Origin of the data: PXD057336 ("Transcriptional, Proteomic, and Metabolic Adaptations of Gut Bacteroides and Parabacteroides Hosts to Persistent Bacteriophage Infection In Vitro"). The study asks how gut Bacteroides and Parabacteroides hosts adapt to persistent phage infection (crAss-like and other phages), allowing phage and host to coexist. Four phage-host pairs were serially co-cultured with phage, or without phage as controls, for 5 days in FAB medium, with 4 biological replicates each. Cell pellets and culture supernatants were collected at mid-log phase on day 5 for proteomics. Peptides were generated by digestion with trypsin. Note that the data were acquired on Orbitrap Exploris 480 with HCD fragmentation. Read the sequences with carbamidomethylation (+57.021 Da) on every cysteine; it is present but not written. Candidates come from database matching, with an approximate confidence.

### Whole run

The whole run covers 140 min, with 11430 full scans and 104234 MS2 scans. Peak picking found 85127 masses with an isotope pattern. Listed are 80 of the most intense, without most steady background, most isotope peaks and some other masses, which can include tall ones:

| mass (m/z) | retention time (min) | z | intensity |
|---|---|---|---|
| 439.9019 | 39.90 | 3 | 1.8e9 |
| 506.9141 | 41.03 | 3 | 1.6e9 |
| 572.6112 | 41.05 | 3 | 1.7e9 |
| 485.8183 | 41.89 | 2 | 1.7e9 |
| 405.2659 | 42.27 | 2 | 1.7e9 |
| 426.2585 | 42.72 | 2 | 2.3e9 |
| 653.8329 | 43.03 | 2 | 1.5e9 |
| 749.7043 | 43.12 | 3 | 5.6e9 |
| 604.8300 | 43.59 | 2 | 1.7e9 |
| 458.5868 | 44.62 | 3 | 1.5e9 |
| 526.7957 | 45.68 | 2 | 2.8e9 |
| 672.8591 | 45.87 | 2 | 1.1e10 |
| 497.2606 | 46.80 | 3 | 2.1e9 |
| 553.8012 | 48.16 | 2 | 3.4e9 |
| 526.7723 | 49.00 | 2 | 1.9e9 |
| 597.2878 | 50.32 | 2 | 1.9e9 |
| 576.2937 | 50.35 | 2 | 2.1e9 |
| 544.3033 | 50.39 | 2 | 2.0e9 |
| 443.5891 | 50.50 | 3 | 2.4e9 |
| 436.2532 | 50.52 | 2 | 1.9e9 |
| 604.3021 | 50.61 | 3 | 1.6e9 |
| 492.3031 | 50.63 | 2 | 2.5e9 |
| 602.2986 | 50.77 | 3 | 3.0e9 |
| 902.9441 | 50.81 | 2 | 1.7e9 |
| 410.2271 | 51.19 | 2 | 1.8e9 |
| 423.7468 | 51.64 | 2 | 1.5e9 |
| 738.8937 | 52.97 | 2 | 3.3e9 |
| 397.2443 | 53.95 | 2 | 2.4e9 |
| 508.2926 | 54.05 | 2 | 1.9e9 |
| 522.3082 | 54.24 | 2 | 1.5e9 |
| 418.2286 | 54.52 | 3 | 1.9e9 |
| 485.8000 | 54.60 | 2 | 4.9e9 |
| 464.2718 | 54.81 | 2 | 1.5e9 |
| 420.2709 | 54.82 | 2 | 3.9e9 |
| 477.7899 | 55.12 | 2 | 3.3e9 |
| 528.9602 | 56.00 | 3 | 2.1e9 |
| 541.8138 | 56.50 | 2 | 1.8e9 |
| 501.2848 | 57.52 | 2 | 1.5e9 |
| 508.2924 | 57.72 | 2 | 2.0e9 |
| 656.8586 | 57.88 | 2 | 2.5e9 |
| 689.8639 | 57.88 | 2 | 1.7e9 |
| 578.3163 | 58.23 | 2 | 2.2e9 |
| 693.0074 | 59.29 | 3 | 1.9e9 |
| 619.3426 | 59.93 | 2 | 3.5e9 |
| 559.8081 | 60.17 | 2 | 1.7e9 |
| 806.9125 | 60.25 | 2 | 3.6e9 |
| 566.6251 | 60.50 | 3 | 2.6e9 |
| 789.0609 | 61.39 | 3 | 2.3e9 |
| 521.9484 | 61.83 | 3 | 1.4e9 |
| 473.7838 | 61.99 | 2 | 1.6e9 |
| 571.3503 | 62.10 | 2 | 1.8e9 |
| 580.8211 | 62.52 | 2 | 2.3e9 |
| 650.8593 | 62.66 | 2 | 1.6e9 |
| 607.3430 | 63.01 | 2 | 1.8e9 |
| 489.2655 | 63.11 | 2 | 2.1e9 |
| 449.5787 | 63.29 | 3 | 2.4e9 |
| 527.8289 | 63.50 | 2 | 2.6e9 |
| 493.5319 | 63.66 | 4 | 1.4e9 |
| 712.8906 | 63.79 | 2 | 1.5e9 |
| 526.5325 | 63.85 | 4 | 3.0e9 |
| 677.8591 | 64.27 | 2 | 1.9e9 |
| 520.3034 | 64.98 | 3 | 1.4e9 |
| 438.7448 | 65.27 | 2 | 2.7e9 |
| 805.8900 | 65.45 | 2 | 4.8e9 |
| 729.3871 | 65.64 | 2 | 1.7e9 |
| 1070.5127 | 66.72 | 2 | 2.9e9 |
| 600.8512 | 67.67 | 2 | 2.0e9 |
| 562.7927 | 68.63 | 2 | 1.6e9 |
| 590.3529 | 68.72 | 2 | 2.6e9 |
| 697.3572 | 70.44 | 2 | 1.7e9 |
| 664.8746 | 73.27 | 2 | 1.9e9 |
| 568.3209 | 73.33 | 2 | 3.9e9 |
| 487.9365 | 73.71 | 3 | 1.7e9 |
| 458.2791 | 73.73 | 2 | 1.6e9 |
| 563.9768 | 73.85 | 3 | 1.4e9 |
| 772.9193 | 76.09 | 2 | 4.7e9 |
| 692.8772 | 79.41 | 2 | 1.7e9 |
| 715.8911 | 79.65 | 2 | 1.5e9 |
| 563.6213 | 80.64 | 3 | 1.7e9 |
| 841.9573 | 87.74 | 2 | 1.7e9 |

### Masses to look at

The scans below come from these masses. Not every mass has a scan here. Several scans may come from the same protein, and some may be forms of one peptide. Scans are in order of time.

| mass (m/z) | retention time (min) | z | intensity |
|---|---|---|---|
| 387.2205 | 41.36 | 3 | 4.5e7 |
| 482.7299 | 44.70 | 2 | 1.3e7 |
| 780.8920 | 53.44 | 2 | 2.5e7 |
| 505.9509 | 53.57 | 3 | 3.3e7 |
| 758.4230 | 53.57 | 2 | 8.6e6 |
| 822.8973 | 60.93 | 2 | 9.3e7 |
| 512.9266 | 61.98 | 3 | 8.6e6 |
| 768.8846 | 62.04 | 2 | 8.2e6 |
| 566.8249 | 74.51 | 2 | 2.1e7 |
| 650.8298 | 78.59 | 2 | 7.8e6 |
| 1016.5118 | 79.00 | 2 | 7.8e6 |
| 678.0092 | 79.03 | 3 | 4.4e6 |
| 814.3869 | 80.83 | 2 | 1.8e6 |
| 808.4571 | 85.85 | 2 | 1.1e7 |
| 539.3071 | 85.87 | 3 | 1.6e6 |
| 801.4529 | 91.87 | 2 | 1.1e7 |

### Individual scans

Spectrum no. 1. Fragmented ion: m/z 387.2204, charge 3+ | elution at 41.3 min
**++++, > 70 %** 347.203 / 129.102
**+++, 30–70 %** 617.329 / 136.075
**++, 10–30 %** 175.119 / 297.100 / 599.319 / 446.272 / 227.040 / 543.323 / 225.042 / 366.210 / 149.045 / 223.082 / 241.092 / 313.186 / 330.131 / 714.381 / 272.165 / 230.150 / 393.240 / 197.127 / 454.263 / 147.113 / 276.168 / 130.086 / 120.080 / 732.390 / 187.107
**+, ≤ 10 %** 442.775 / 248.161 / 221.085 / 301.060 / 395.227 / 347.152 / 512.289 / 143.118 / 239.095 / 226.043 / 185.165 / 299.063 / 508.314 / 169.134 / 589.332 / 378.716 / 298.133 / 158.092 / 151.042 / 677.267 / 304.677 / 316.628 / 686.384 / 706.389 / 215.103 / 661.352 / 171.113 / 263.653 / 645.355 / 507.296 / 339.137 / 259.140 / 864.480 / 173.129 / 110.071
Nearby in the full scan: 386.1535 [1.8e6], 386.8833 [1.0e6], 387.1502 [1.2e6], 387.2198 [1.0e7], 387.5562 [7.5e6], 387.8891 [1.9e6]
Fragment assignments:
y1 147.113
y5 543.323
y5^2 272.165
b2 276.168
b4 446.272
b6 617.329
b7 714.381
y1-H2O 129.102
y1-NH3 130.086
b2-NH3 259.140
b3-H2O^2 158.092
b6-H2O 599.319
immonium F 120.080
Ranked matches:
1. KFGIGNPDAIK 0.95
Protein: Uncharacterized protein (GAN93_25970, A0A7J5JAT8, Bacteroides thetaiotaomicron)

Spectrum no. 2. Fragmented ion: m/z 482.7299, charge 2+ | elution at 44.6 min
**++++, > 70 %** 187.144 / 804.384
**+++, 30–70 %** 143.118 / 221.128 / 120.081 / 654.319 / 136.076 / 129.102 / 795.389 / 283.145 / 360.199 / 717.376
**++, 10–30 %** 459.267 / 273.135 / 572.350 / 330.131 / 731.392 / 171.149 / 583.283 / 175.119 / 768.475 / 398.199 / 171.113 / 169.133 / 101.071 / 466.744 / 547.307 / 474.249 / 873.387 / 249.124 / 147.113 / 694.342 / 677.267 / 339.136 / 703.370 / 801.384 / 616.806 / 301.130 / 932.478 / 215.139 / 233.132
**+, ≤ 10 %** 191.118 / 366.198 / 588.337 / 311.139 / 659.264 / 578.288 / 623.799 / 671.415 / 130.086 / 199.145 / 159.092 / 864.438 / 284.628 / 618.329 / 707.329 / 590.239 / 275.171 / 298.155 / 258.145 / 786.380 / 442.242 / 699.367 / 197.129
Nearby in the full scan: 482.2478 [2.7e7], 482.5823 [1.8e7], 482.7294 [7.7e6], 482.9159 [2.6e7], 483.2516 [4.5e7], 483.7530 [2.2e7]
Fragment assignments:
y1 175.119
y5 583.283
y6 654.319
y7 801.384
b2 311.139
a2 283.145
immonium F 120.081
immonium Y 136.076
Ranked matches:
1. YFASASYR 0.98
Protein: TonB-dependent receptor (DWZ95_06000, A0A415NCL0, Bacteroides intestinalis)
Further peaks fit a co-eluting peptide: RGDM(ox)NSPVLVGGAR [z=3] - y4 360.199, y5 459.267, y6 572.350, y7 671.415, b6 677.267, y8 768.475, b8 873.387

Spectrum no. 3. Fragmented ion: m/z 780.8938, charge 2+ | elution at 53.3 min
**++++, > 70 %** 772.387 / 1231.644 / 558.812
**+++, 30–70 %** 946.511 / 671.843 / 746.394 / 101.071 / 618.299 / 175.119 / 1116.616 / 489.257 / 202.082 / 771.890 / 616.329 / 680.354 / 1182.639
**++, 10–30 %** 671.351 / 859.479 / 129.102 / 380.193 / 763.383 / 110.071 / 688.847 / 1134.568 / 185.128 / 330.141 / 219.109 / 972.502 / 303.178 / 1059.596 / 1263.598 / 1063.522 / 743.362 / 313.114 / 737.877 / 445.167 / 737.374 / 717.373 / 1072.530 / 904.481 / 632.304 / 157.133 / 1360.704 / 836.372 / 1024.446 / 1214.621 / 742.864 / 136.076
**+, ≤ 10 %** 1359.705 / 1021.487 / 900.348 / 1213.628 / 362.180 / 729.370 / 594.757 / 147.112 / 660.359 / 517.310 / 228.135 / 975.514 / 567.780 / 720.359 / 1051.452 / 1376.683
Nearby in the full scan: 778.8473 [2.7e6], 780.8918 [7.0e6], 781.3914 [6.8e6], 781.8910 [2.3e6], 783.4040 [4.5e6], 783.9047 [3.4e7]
Fragment assignments: nothing assigned
Ranked matches: no confident match

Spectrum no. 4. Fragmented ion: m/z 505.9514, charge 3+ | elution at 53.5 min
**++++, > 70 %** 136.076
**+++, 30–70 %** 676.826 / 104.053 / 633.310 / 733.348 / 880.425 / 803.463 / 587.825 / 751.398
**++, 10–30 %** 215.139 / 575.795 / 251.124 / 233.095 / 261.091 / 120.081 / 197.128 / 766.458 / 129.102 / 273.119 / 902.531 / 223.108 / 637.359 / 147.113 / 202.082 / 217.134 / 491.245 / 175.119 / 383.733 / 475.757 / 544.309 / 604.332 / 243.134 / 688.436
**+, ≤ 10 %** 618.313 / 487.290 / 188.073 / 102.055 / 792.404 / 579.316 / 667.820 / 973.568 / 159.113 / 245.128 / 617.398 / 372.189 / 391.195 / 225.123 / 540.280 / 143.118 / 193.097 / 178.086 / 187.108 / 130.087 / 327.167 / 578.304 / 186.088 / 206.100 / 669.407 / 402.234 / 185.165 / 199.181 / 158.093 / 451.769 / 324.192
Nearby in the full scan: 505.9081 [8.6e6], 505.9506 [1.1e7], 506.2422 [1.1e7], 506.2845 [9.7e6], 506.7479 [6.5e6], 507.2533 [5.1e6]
Fragment assignments:
y1 147.113
y5 617.398
y6 688.436
y7 803.463
y7^2 402.234
y8 902.531
y8^2 451.769
y9 973.568
y9^2 487.290
y10^2 544.309
y11^2 587.825
y12^2 637.359
b2 243.134
y1-H2O 129.102
y1-NH3 130.087
y11-NH3^2 579.316
b2-H2O 225.123
b3-H2O 324.192
a1 102.055
a2 215.139
int. SNA 273.119
int. VSNA 372.189
Ranked matches:
1. ELVSNAVDATQKLK 0.99
Protein: Chaperone protein HtpG (DWX27_05460, A0AAQ0LRB9, Bacteroides intestinalis)

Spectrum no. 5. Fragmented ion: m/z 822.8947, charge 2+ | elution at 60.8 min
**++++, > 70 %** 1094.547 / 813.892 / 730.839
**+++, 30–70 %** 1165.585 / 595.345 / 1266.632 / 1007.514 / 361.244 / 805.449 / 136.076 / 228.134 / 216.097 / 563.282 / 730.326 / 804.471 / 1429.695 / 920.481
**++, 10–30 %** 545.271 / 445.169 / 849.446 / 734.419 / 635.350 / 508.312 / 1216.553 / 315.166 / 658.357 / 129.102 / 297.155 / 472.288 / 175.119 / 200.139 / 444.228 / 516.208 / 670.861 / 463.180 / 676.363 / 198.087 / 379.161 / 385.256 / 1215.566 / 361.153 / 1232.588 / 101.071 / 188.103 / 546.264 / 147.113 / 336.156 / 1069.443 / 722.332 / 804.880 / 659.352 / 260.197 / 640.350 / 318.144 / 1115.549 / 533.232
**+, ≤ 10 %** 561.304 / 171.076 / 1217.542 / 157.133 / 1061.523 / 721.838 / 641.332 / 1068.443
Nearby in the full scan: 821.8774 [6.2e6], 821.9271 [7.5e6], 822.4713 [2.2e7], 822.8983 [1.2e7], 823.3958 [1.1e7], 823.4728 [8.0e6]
Fragment assignments:
y1 175.119
y3 385.256
y4 472.288
y5 635.350
y6 734.419
y7 849.446
y8 920.481
y9 1007.514
y10 1094.547
y11 1165.585
y12 1266.632
y13 1429.695
b2 216.097
b3 379.161
b2-H2O 198.087
b3-H2O 361.153
b4-NH3 463.180
b5-H2O 533.232
a1 101.071
a2 188.103
p-H2O^2 813.892
int. YTA-H2O 318.144
int. YTA 336.156
immonium Y 136.076
Ranked matches:
1. QSYTASSADVYSPIR 0.99
Protein: TonB-dependent receptor (DWZ95_06000, A0A415NCL0, Bacteroides intestinalis)

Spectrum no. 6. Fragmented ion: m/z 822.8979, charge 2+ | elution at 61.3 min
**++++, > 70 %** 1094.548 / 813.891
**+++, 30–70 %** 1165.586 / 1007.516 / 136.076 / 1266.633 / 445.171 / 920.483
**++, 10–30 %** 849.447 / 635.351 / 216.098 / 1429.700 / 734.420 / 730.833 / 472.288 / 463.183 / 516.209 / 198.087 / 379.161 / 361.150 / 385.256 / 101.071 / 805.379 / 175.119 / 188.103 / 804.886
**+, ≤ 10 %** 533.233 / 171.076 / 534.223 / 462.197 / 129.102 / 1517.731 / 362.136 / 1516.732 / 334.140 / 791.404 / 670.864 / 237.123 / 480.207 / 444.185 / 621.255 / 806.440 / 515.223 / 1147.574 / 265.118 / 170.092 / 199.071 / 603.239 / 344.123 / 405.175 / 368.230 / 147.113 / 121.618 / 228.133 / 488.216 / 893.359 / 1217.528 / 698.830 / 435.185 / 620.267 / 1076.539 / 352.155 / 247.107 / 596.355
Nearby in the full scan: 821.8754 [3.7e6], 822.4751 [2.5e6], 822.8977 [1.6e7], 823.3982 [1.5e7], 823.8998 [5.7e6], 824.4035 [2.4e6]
The same precursor as scan 5 and at about the same time. The peaks in common include that scan's y6, y7, y8, y9, y10, y11, y12 and y13.
Fragment assignments:
y1 175.119
y3 385.256
y4 472.288
y5 635.351
y6 734.420
y7 849.447
y8 920.483
y9 1007.516
y10 1094.548
y11 1165.586
y12 1266.633
y13 1429.700
y14 1516.732
b2 216.098
b3 379.161
b4 480.207
y3-NH3 368.230
y10-H2O 1076.539
y11-H2O 1147.574
b2-H2O 198.087
b2-NH3 199.071
b3-H2O 361.150
b3-NH3 362.136
b4-H2O 462.197
b4-NH3 463.183
b5-H2O 533.233
b5-NH3 534.223
b6-H2O 620.267
b6-NH3 621.255
b9-H2O 893.359
a1 101.071
a2 188.103
p-H2O^2 813.891
int. YT-CO 237.123
int. YT-H2O 247.107
int. YT 265.118
immonium Y 136.076
y14 M+1 1517.731
Ranked matches:
1. QSYTASSADVYSPIR 0.99
Protein: TonB-dependent receptor (DWZ95_06000, A0A415NCL0, Bacteroides intestinalis)

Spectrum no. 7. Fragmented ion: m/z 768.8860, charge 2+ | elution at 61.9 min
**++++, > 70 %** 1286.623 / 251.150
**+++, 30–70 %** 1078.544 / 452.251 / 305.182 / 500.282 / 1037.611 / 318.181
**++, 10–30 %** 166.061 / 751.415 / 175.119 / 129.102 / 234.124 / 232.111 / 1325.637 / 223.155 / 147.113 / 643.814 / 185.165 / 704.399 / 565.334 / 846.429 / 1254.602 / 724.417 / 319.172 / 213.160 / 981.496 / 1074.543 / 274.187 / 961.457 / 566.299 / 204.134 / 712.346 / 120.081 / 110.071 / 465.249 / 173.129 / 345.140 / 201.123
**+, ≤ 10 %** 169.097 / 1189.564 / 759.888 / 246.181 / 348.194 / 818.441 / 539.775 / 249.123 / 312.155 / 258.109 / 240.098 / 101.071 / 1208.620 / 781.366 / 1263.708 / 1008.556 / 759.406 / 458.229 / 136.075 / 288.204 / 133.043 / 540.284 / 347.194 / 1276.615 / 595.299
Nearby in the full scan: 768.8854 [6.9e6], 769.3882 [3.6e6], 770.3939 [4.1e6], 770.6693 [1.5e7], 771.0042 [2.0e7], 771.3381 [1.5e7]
Fragment assignments:
y1 175.119
y3 319.172
y8 846.429
y9 961.457
y10 1074.543
y11 1189.564
y12 1286.623
y12^2 643.814
y13^2 712.346
b2 251.150
a2 223.155
p-H2O^2 759.888
immonium H 110.071
Ranked matches:
1. LHPDLN(deam)GELIDGSR 0.99
Protein: TonB-dependent receptor (DWZ95_06000, A0A415NCL0, Bacteroides intestinalis)

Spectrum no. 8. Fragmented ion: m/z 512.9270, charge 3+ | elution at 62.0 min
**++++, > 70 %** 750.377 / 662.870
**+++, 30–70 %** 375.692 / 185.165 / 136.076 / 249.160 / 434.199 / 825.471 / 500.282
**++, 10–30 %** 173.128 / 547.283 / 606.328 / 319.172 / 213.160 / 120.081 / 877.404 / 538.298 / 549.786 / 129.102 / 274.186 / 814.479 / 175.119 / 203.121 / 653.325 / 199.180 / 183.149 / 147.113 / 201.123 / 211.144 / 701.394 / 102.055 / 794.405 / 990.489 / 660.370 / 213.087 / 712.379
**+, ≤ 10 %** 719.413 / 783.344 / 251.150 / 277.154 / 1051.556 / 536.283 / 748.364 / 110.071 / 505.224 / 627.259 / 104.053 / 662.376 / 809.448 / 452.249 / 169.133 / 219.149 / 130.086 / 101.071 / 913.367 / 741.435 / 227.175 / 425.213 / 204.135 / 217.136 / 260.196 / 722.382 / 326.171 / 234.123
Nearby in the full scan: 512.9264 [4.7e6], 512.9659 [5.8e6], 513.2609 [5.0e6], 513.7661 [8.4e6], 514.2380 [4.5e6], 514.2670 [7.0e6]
The same neutral mass as scan 7, at another charge and at about the same time. The peaks in common include that scan's b2, y1 and y3.
Fragment assignments:
y1 175.119
y3 319.172
y4 434.199
y5 547.283
y6 660.370
b2 251.150
b7 748.364
b8 877.404
b9 990.489
immonium E 102.055
immonium H 110.071
Ranked matches:
1. LHPDLN(deam)GELIDGSR 0.90
Protein: TonB-dependent receptor (DWZ95_06000, A0A415NCL0, Bacteroides intestinalis)

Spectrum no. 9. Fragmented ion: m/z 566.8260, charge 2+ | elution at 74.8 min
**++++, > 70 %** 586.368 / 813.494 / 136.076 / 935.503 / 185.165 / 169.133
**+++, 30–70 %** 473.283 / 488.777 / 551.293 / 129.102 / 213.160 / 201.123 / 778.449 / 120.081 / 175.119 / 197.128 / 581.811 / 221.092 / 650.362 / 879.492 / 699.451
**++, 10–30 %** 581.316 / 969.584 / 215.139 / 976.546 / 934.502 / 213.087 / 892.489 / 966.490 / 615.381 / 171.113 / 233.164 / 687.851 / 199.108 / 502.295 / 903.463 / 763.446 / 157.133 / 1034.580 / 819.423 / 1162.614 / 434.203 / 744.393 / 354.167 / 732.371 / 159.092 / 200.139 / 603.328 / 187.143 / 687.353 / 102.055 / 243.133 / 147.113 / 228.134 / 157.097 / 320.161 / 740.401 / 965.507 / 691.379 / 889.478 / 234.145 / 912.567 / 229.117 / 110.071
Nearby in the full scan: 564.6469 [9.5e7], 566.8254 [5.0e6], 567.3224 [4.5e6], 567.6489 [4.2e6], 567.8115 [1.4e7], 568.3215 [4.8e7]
Fragment assignments:
y1 175.119
y4 473.283
y5 586.368
y6 699.451
y7 813.494
y8 912.567
y9 969.584
b2 221.092
b3 320.161
b4 434.203
immonium Y 136.076
Ranked matches:
1. YGVNILGIQR 0.99
Protein: TrkA protein (HMPREF2531_05639, A0A139KM91, Bacteroides intestinalis)
Further peaks fit a co-eluting peptide: GVPTYLVLDR [z=2] - b2 157.097, y4 502.295, y5 615.381, y6 778.449, y7 879.492, y8 976.546

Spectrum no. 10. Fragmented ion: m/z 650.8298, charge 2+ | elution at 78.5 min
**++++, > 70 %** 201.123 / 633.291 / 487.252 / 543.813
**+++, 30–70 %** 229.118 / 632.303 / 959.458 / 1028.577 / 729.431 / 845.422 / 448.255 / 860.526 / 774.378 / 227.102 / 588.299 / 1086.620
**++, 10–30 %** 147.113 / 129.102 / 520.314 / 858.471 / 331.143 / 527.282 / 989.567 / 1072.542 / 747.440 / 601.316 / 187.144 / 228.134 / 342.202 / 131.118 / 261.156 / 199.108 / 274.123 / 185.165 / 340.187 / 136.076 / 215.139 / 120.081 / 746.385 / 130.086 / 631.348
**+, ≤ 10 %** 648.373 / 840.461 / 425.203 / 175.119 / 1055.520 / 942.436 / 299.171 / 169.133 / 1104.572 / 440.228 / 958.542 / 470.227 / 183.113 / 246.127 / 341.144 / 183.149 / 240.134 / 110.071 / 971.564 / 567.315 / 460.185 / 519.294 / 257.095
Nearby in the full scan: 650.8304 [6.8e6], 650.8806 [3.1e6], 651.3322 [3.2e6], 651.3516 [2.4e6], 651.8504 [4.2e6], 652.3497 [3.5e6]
Fragment assignments:
y1 147.113
y2 261.156
y4 487.252
y5 588.299
y6 774.378
y7 845.422
y8 959.458
y9 1072.542
b2 229.118
b3 342.202
b5 527.282
y1-H2O 129.102
y1-NH3 130.086
y4-NH3 470.227
y8-NH3 942.436
y9-NH3 1055.520
a2 201.123
int. LNA 299.171
int. PEN 341.144
Ranked matches:
1. DILNAWTPENK 0.99
Protein: TonB-dependent receptor (DWZ95_06000, A0A415NCL0, Bacteroides intestinalis)
Further peaks fit a co-eluting peptide: LTPELVQPYLK [z=2] - b2 215.139, y4 520.314, y5 648.373, y6 747.440, y7 860.526, y8 989.567, y9 1086.620

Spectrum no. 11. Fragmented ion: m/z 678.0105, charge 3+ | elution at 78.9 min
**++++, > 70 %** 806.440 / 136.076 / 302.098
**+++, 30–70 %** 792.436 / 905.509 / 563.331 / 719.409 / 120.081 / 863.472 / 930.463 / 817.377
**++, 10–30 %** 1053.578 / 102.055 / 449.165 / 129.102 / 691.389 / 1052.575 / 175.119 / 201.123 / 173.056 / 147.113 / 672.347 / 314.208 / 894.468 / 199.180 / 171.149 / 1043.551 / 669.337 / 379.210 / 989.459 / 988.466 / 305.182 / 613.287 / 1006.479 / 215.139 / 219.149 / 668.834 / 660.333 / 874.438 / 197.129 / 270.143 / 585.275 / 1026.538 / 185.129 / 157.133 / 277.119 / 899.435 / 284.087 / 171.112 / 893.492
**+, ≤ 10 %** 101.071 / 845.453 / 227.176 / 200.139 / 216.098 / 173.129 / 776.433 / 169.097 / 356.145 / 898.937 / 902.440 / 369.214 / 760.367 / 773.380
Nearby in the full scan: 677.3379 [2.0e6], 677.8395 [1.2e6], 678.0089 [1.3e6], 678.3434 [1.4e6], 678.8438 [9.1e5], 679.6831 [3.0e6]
Fragment assignments:
y1 175.119
y5 563.331
y6 691.389
y7 792.436
y8 863.472
y9 1026.538
b3 270.143
b4 369.214
b10 1006.479
y8-H2O 845.453
b8-H2O 773.380
b9-H2O 874.438
b10-H2O 988.466
b10-NH3 989.459
a2 171.112
immonium Q 101.071
immonium F 120.081
immonium Y 136.076
Ranked matches:
1. TPAVYSATTNYATQGFLAR 0.90
Protein: TonB-dependent receptor (DWZ95_06000, A0A415NCL0, Bacteroides intestinalis)
Further peaks fit a co-eluting peptide: DGEFVSPAFVASK [z=2] - y1 147.113, b2 173.056, b3 302.098, y3 305.182, b4 449.165, y7 719.409, y8 806.440, y9 905.509, y10 1052.575

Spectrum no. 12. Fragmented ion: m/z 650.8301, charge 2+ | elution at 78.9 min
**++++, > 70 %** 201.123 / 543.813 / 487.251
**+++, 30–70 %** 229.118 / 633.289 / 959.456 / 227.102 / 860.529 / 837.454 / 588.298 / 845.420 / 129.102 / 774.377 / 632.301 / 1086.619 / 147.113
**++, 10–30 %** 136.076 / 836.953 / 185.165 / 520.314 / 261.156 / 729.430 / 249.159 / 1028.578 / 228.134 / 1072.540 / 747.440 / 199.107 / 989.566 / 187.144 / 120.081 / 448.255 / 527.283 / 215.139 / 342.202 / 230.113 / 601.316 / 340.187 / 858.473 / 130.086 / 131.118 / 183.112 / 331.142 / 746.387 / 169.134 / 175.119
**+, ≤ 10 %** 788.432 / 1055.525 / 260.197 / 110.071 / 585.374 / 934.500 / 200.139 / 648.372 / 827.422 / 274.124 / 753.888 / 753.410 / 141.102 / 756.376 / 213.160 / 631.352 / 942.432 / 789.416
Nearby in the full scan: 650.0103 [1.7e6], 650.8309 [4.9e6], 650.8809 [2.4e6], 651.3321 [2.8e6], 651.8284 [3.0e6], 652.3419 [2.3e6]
Same precursor as scan 10 and at about the same time. Shared peaks include scan 10's y1, y2, y4, y5, y6, y7, y8 and y9.
Fragment assignments:
y1 147.113
y2 261.156
y4 487.251
y5 588.298
y6 774.377
y7 845.420
y8 959.456
y9 1072.540
b2 229.118
b3 342.202
b5 527.283
y1-H2O 129.102
y1-NH3 130.086
y8-NH3 942.432
a2 201.123
Ranked matches:
1. DILNAWTPENK 0.99
Protein: TonB-dependent receptor (DWZ95_06000, A0A415NCL0, Bacteroides intestinalis)
Further peaks fit a co-eluting peptide: LTPELVQPYLK [z=2] - b2 215.139, y2 260.197, y4 520.314, y5 648.372, y6 747.440, y7 860.529, y8 989.566, y9 1086.619

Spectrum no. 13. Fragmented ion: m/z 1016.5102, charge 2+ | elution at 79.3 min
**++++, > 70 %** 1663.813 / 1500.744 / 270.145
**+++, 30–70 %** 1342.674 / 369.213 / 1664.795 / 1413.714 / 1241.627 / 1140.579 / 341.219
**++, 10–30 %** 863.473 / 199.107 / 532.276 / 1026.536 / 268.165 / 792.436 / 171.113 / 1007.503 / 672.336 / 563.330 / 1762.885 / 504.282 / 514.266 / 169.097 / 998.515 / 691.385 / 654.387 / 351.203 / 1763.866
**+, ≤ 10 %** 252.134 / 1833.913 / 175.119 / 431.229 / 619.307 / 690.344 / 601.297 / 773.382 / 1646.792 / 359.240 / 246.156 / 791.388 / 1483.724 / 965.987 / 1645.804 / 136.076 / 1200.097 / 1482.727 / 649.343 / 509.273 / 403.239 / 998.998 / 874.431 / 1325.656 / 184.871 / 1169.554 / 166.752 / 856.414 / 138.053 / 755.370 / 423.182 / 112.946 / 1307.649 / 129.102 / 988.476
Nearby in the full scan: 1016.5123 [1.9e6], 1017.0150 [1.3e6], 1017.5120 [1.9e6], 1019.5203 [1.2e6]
Same neutral mass as scan 11, in a different charge state and at about the same time. The peaks in common include scan 11's b3, b4, y1, y5, y6, y7, y8 and y9.
Fragment assignments:
y1 175.119
y2 246.156
y3 359.240
y5 563.330
y6 691.385
y7 792.436
y8 863.473
y9 1026.536
y10 1140.579
y11 1241.627
y12 1342.674
y13 1413.714
y14 1500.744
y15 1663.813
y16 1762.885
y17 1833.913
y18^2 965.987
b2 199.107
b3 270.145
b4 369.213
b5 532.276
b6 619.307
b7 690.344
b8 791.388
b11 1169.554
y12-NH3 1325.656
y14-H2O 1482.727
y14-NH3 1483.724
y15-H2O 1645.804
y15-NH3 1646.792
b3-H2O 252.134
b4-H2O 351.203
b5-H2O 514.266
b6-H2O 601.297
b7-H2O 672.336
b8-H2O 773.382
b9-H2O 874.431
b10-H2O 988.476
a2 171.113
a4 341.219
a5 504.282
p-H2O^2 1007.503
int. PA 169.097
int. PAV 268.165
int. PAVY 431.229
immonium Y 136.076
Ranked matches:
1. TPAVYSATTNYATQGFLAR 0.99
Protein: TonB-dependent receptor (DWZ95_06000, A0A415NCL0, Bacteroides intestinalis)

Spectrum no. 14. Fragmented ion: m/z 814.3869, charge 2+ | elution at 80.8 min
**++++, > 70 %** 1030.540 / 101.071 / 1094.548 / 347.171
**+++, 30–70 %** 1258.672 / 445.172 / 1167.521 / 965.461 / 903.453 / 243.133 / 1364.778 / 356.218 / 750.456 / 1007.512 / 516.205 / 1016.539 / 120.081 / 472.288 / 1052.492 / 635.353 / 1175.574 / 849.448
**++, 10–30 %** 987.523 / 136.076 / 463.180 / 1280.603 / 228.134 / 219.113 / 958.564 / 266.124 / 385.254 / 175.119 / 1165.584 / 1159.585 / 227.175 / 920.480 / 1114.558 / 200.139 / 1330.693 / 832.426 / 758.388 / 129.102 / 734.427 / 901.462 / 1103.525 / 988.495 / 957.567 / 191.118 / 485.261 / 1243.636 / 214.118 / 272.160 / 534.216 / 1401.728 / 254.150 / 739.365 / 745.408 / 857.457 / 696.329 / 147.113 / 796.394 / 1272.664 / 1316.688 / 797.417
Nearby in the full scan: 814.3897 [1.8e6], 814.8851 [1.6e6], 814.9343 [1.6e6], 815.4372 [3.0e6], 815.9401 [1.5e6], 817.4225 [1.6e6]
Compared with scan 5, the neutral mass is about 17.02 Da lighter. Recurring here: scan 5's y4, y5, y6, y7, y8, y9, y10 and y11.
Fragment assignments:
y1 175.119
y3 385.254
y4 472.288
y5 635.353
y6 734.427
y7 849.448
y8 920.480
y9 1007.512
y10 1094.548
y11 1165.584
b4 463.180
b5 534.216
y7-NH3 832.426
y8-NH3 903.453
b4-H2O 445.172
b5-H2O 516.205
immonium Q 101.071
immonium Y 136.076
Ranked matches:
1. (pyro)-QSYTASSADVYSPIR 0.99
Protein: TonB-dependent receptor (DWZ95_06000, A0A415NCL0, Bacteroides intestinalis)
Further peaks fit a co-eluting peptide: FAQIDSPESGIM(ox)TSK [z=2] - y1 147.113, b2 219.113, b3 347.171, y7 739.365, y9 965.461, y10 1052.492, y11 1167.521, y12 1280.603

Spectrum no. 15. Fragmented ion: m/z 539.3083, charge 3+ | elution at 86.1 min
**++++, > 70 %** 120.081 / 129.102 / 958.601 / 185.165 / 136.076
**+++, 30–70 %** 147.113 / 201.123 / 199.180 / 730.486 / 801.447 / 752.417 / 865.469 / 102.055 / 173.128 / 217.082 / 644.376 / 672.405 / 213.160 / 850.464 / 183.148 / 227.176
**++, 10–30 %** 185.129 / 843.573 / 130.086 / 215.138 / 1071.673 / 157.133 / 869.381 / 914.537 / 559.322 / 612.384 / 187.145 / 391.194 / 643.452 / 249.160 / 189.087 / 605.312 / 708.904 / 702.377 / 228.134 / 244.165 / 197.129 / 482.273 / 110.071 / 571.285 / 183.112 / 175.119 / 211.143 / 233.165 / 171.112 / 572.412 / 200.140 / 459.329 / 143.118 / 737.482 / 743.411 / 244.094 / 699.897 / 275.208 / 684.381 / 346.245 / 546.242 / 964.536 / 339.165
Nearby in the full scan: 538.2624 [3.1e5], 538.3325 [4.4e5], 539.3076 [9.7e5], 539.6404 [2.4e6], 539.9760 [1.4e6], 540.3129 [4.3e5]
Fragment assignments:
y1 147.113
y5 559.322
y6 672.405
y7 801.447
y8 914.537
b3 391.194
b6 702.377
y1-H2O 129.102
y1-NH3 130.086
y13-NH3^2 743.411
b5-H2O 571.285
b6-H2O 684.381
a2 249.160
immonium E 102.055
immonium Y 136.076
Ranked matches:
1. LYNPTIIEINNAIK 0.90
Protein: TonB-dependent receptor (DWZ95_06000, A0A415NCL0, Bacteroides intestinalis)
Further peaks fit a co-eluting peptide: LSETDIDLSALLAKK [z=3] - b2 201.123, y2 275.208, y3 346.245, y4 459.329, b5 546.242, y5 572.412, y6 643.452, y7 730.486, y10 1071.673

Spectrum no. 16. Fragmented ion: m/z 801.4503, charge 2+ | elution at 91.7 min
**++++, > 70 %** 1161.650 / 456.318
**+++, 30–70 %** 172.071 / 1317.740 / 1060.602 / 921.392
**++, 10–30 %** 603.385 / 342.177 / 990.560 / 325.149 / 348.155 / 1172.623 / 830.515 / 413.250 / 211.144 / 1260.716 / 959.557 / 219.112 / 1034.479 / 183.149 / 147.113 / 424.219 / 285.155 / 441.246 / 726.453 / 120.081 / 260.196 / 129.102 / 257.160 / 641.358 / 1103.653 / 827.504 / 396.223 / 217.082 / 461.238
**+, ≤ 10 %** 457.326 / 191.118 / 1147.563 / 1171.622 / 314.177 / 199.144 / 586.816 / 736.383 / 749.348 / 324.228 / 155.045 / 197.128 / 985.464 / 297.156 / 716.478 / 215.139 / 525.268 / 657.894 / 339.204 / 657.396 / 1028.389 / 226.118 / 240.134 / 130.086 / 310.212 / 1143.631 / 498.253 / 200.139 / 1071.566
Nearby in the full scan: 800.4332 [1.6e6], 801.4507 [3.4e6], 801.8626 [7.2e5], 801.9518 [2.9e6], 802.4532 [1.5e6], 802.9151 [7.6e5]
Fragment assignments:
y1 147.113
y2 260.196
y4 456.318
y5 603.385
y7 830.515
y8 959.557
y9 1060.602
y10 1161.650
y11 1260.716
y12 1317.740
b2 172.071
b3 285.155
b4 342.177
b5 441.246
y1-H2O 129.102
y1-NH3 130.086
y10-H2O 1143.631
b2-NH3 155.045
b4-NH3 325.149
b5-NH3 424.219
b6-NH3 525.268
a3 257.160
a5 413.250
int. PV 197.128
int. PVI 310.212
immonium F 120.081
Ranked matches:
1. GNIGVTTENIFPVIK 0.99
Protein: Chaperone protein HtpG (DWX27_05460, A0AAQ0LRB9, Bacteroides intestinalis)
Further peaks fit a co-eluting peptide: SEAPLIYTPLLANAK [z=2] - b2 217.082, b5 498.253, y7 726.453, y8 827.504, y9 990.560

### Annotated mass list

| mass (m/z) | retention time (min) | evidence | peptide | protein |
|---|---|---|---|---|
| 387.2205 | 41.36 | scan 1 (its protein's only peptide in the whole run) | KFGIGNPDAIK | Uncharacterized protein (A0A7J5JAT8) (rests on one peptide) |
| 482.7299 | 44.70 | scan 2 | YFASASYR | TonB-dependent receptor (A0A415NCL0) |
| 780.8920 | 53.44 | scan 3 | unknown | - |
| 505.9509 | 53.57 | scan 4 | ELVSNAVDATQKLK | Chaperone protein HtpG (A0AAQ0LRB9) |
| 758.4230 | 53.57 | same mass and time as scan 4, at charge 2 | ELVSNAVDATQKLK | Chaperone protein HtpG (A0AAQ0LRB9) |
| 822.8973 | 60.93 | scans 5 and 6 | QSYTASSADVYSPIR | TonB-dependent receptor (A0A415NCL0) |
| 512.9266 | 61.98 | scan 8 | LHPDLN(deam)GELIDGSR | TonB-dependent receptor (A0A415NCL0) |
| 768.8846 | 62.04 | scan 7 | LHPDLN(deam)GELIDGSR | TonB-dependent receptor (A0A415NCL0) |
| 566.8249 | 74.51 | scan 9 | YGVNILGIQR | TrkA protein (A0A139KM91) |
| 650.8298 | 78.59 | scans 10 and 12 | DILNAWTPENK | TonB-dependent receptor (A0A415NCL0) |
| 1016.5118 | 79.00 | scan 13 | TPAVYSATTNYATQGFLAR | TonB-dependent receptor (A0A415NCL0) |
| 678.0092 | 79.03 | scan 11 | TPAVYSATTNYATQGFLAR | TonB-dependent receptor (A0A415NCL0) |
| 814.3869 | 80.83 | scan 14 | (pyro)-QSYTASSADVYSPIR | TonB-dependent receptor (A0A415NCL0) |
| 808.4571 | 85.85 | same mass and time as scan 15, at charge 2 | LYNPTIIEINNAIK | TonB-dependent receptor (A0A415NCL0) |
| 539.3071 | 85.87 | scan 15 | LYNPTIIEINNAIK | TonB-dependent receptor (A0A415NCL0) |
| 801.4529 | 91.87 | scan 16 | GNIGVTTENIFPVIK | Chaperone protein HtpG (A0AAQ0LRB9) |

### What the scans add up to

- Scans 2, 5, 6, 7, 8, 10, 11, 12, 13, 14 and 15: 6 peptides of TonB-dependent receptor (DWZ95_06000, A0A415NCL0, Bacteroides intestinalis). These scans cover residues 609-641, 650-657, 836-849, 961-971 and 1045-1059 of its 1069 residues.
- Scans 4 and 16: 2 peptides of Chaperone protein HtpG (DWX27_05460, A0AAQ0LRB9, Bacteroides intestinalis). These scans cover residues 4-18 and 31-44 of its 681 residues.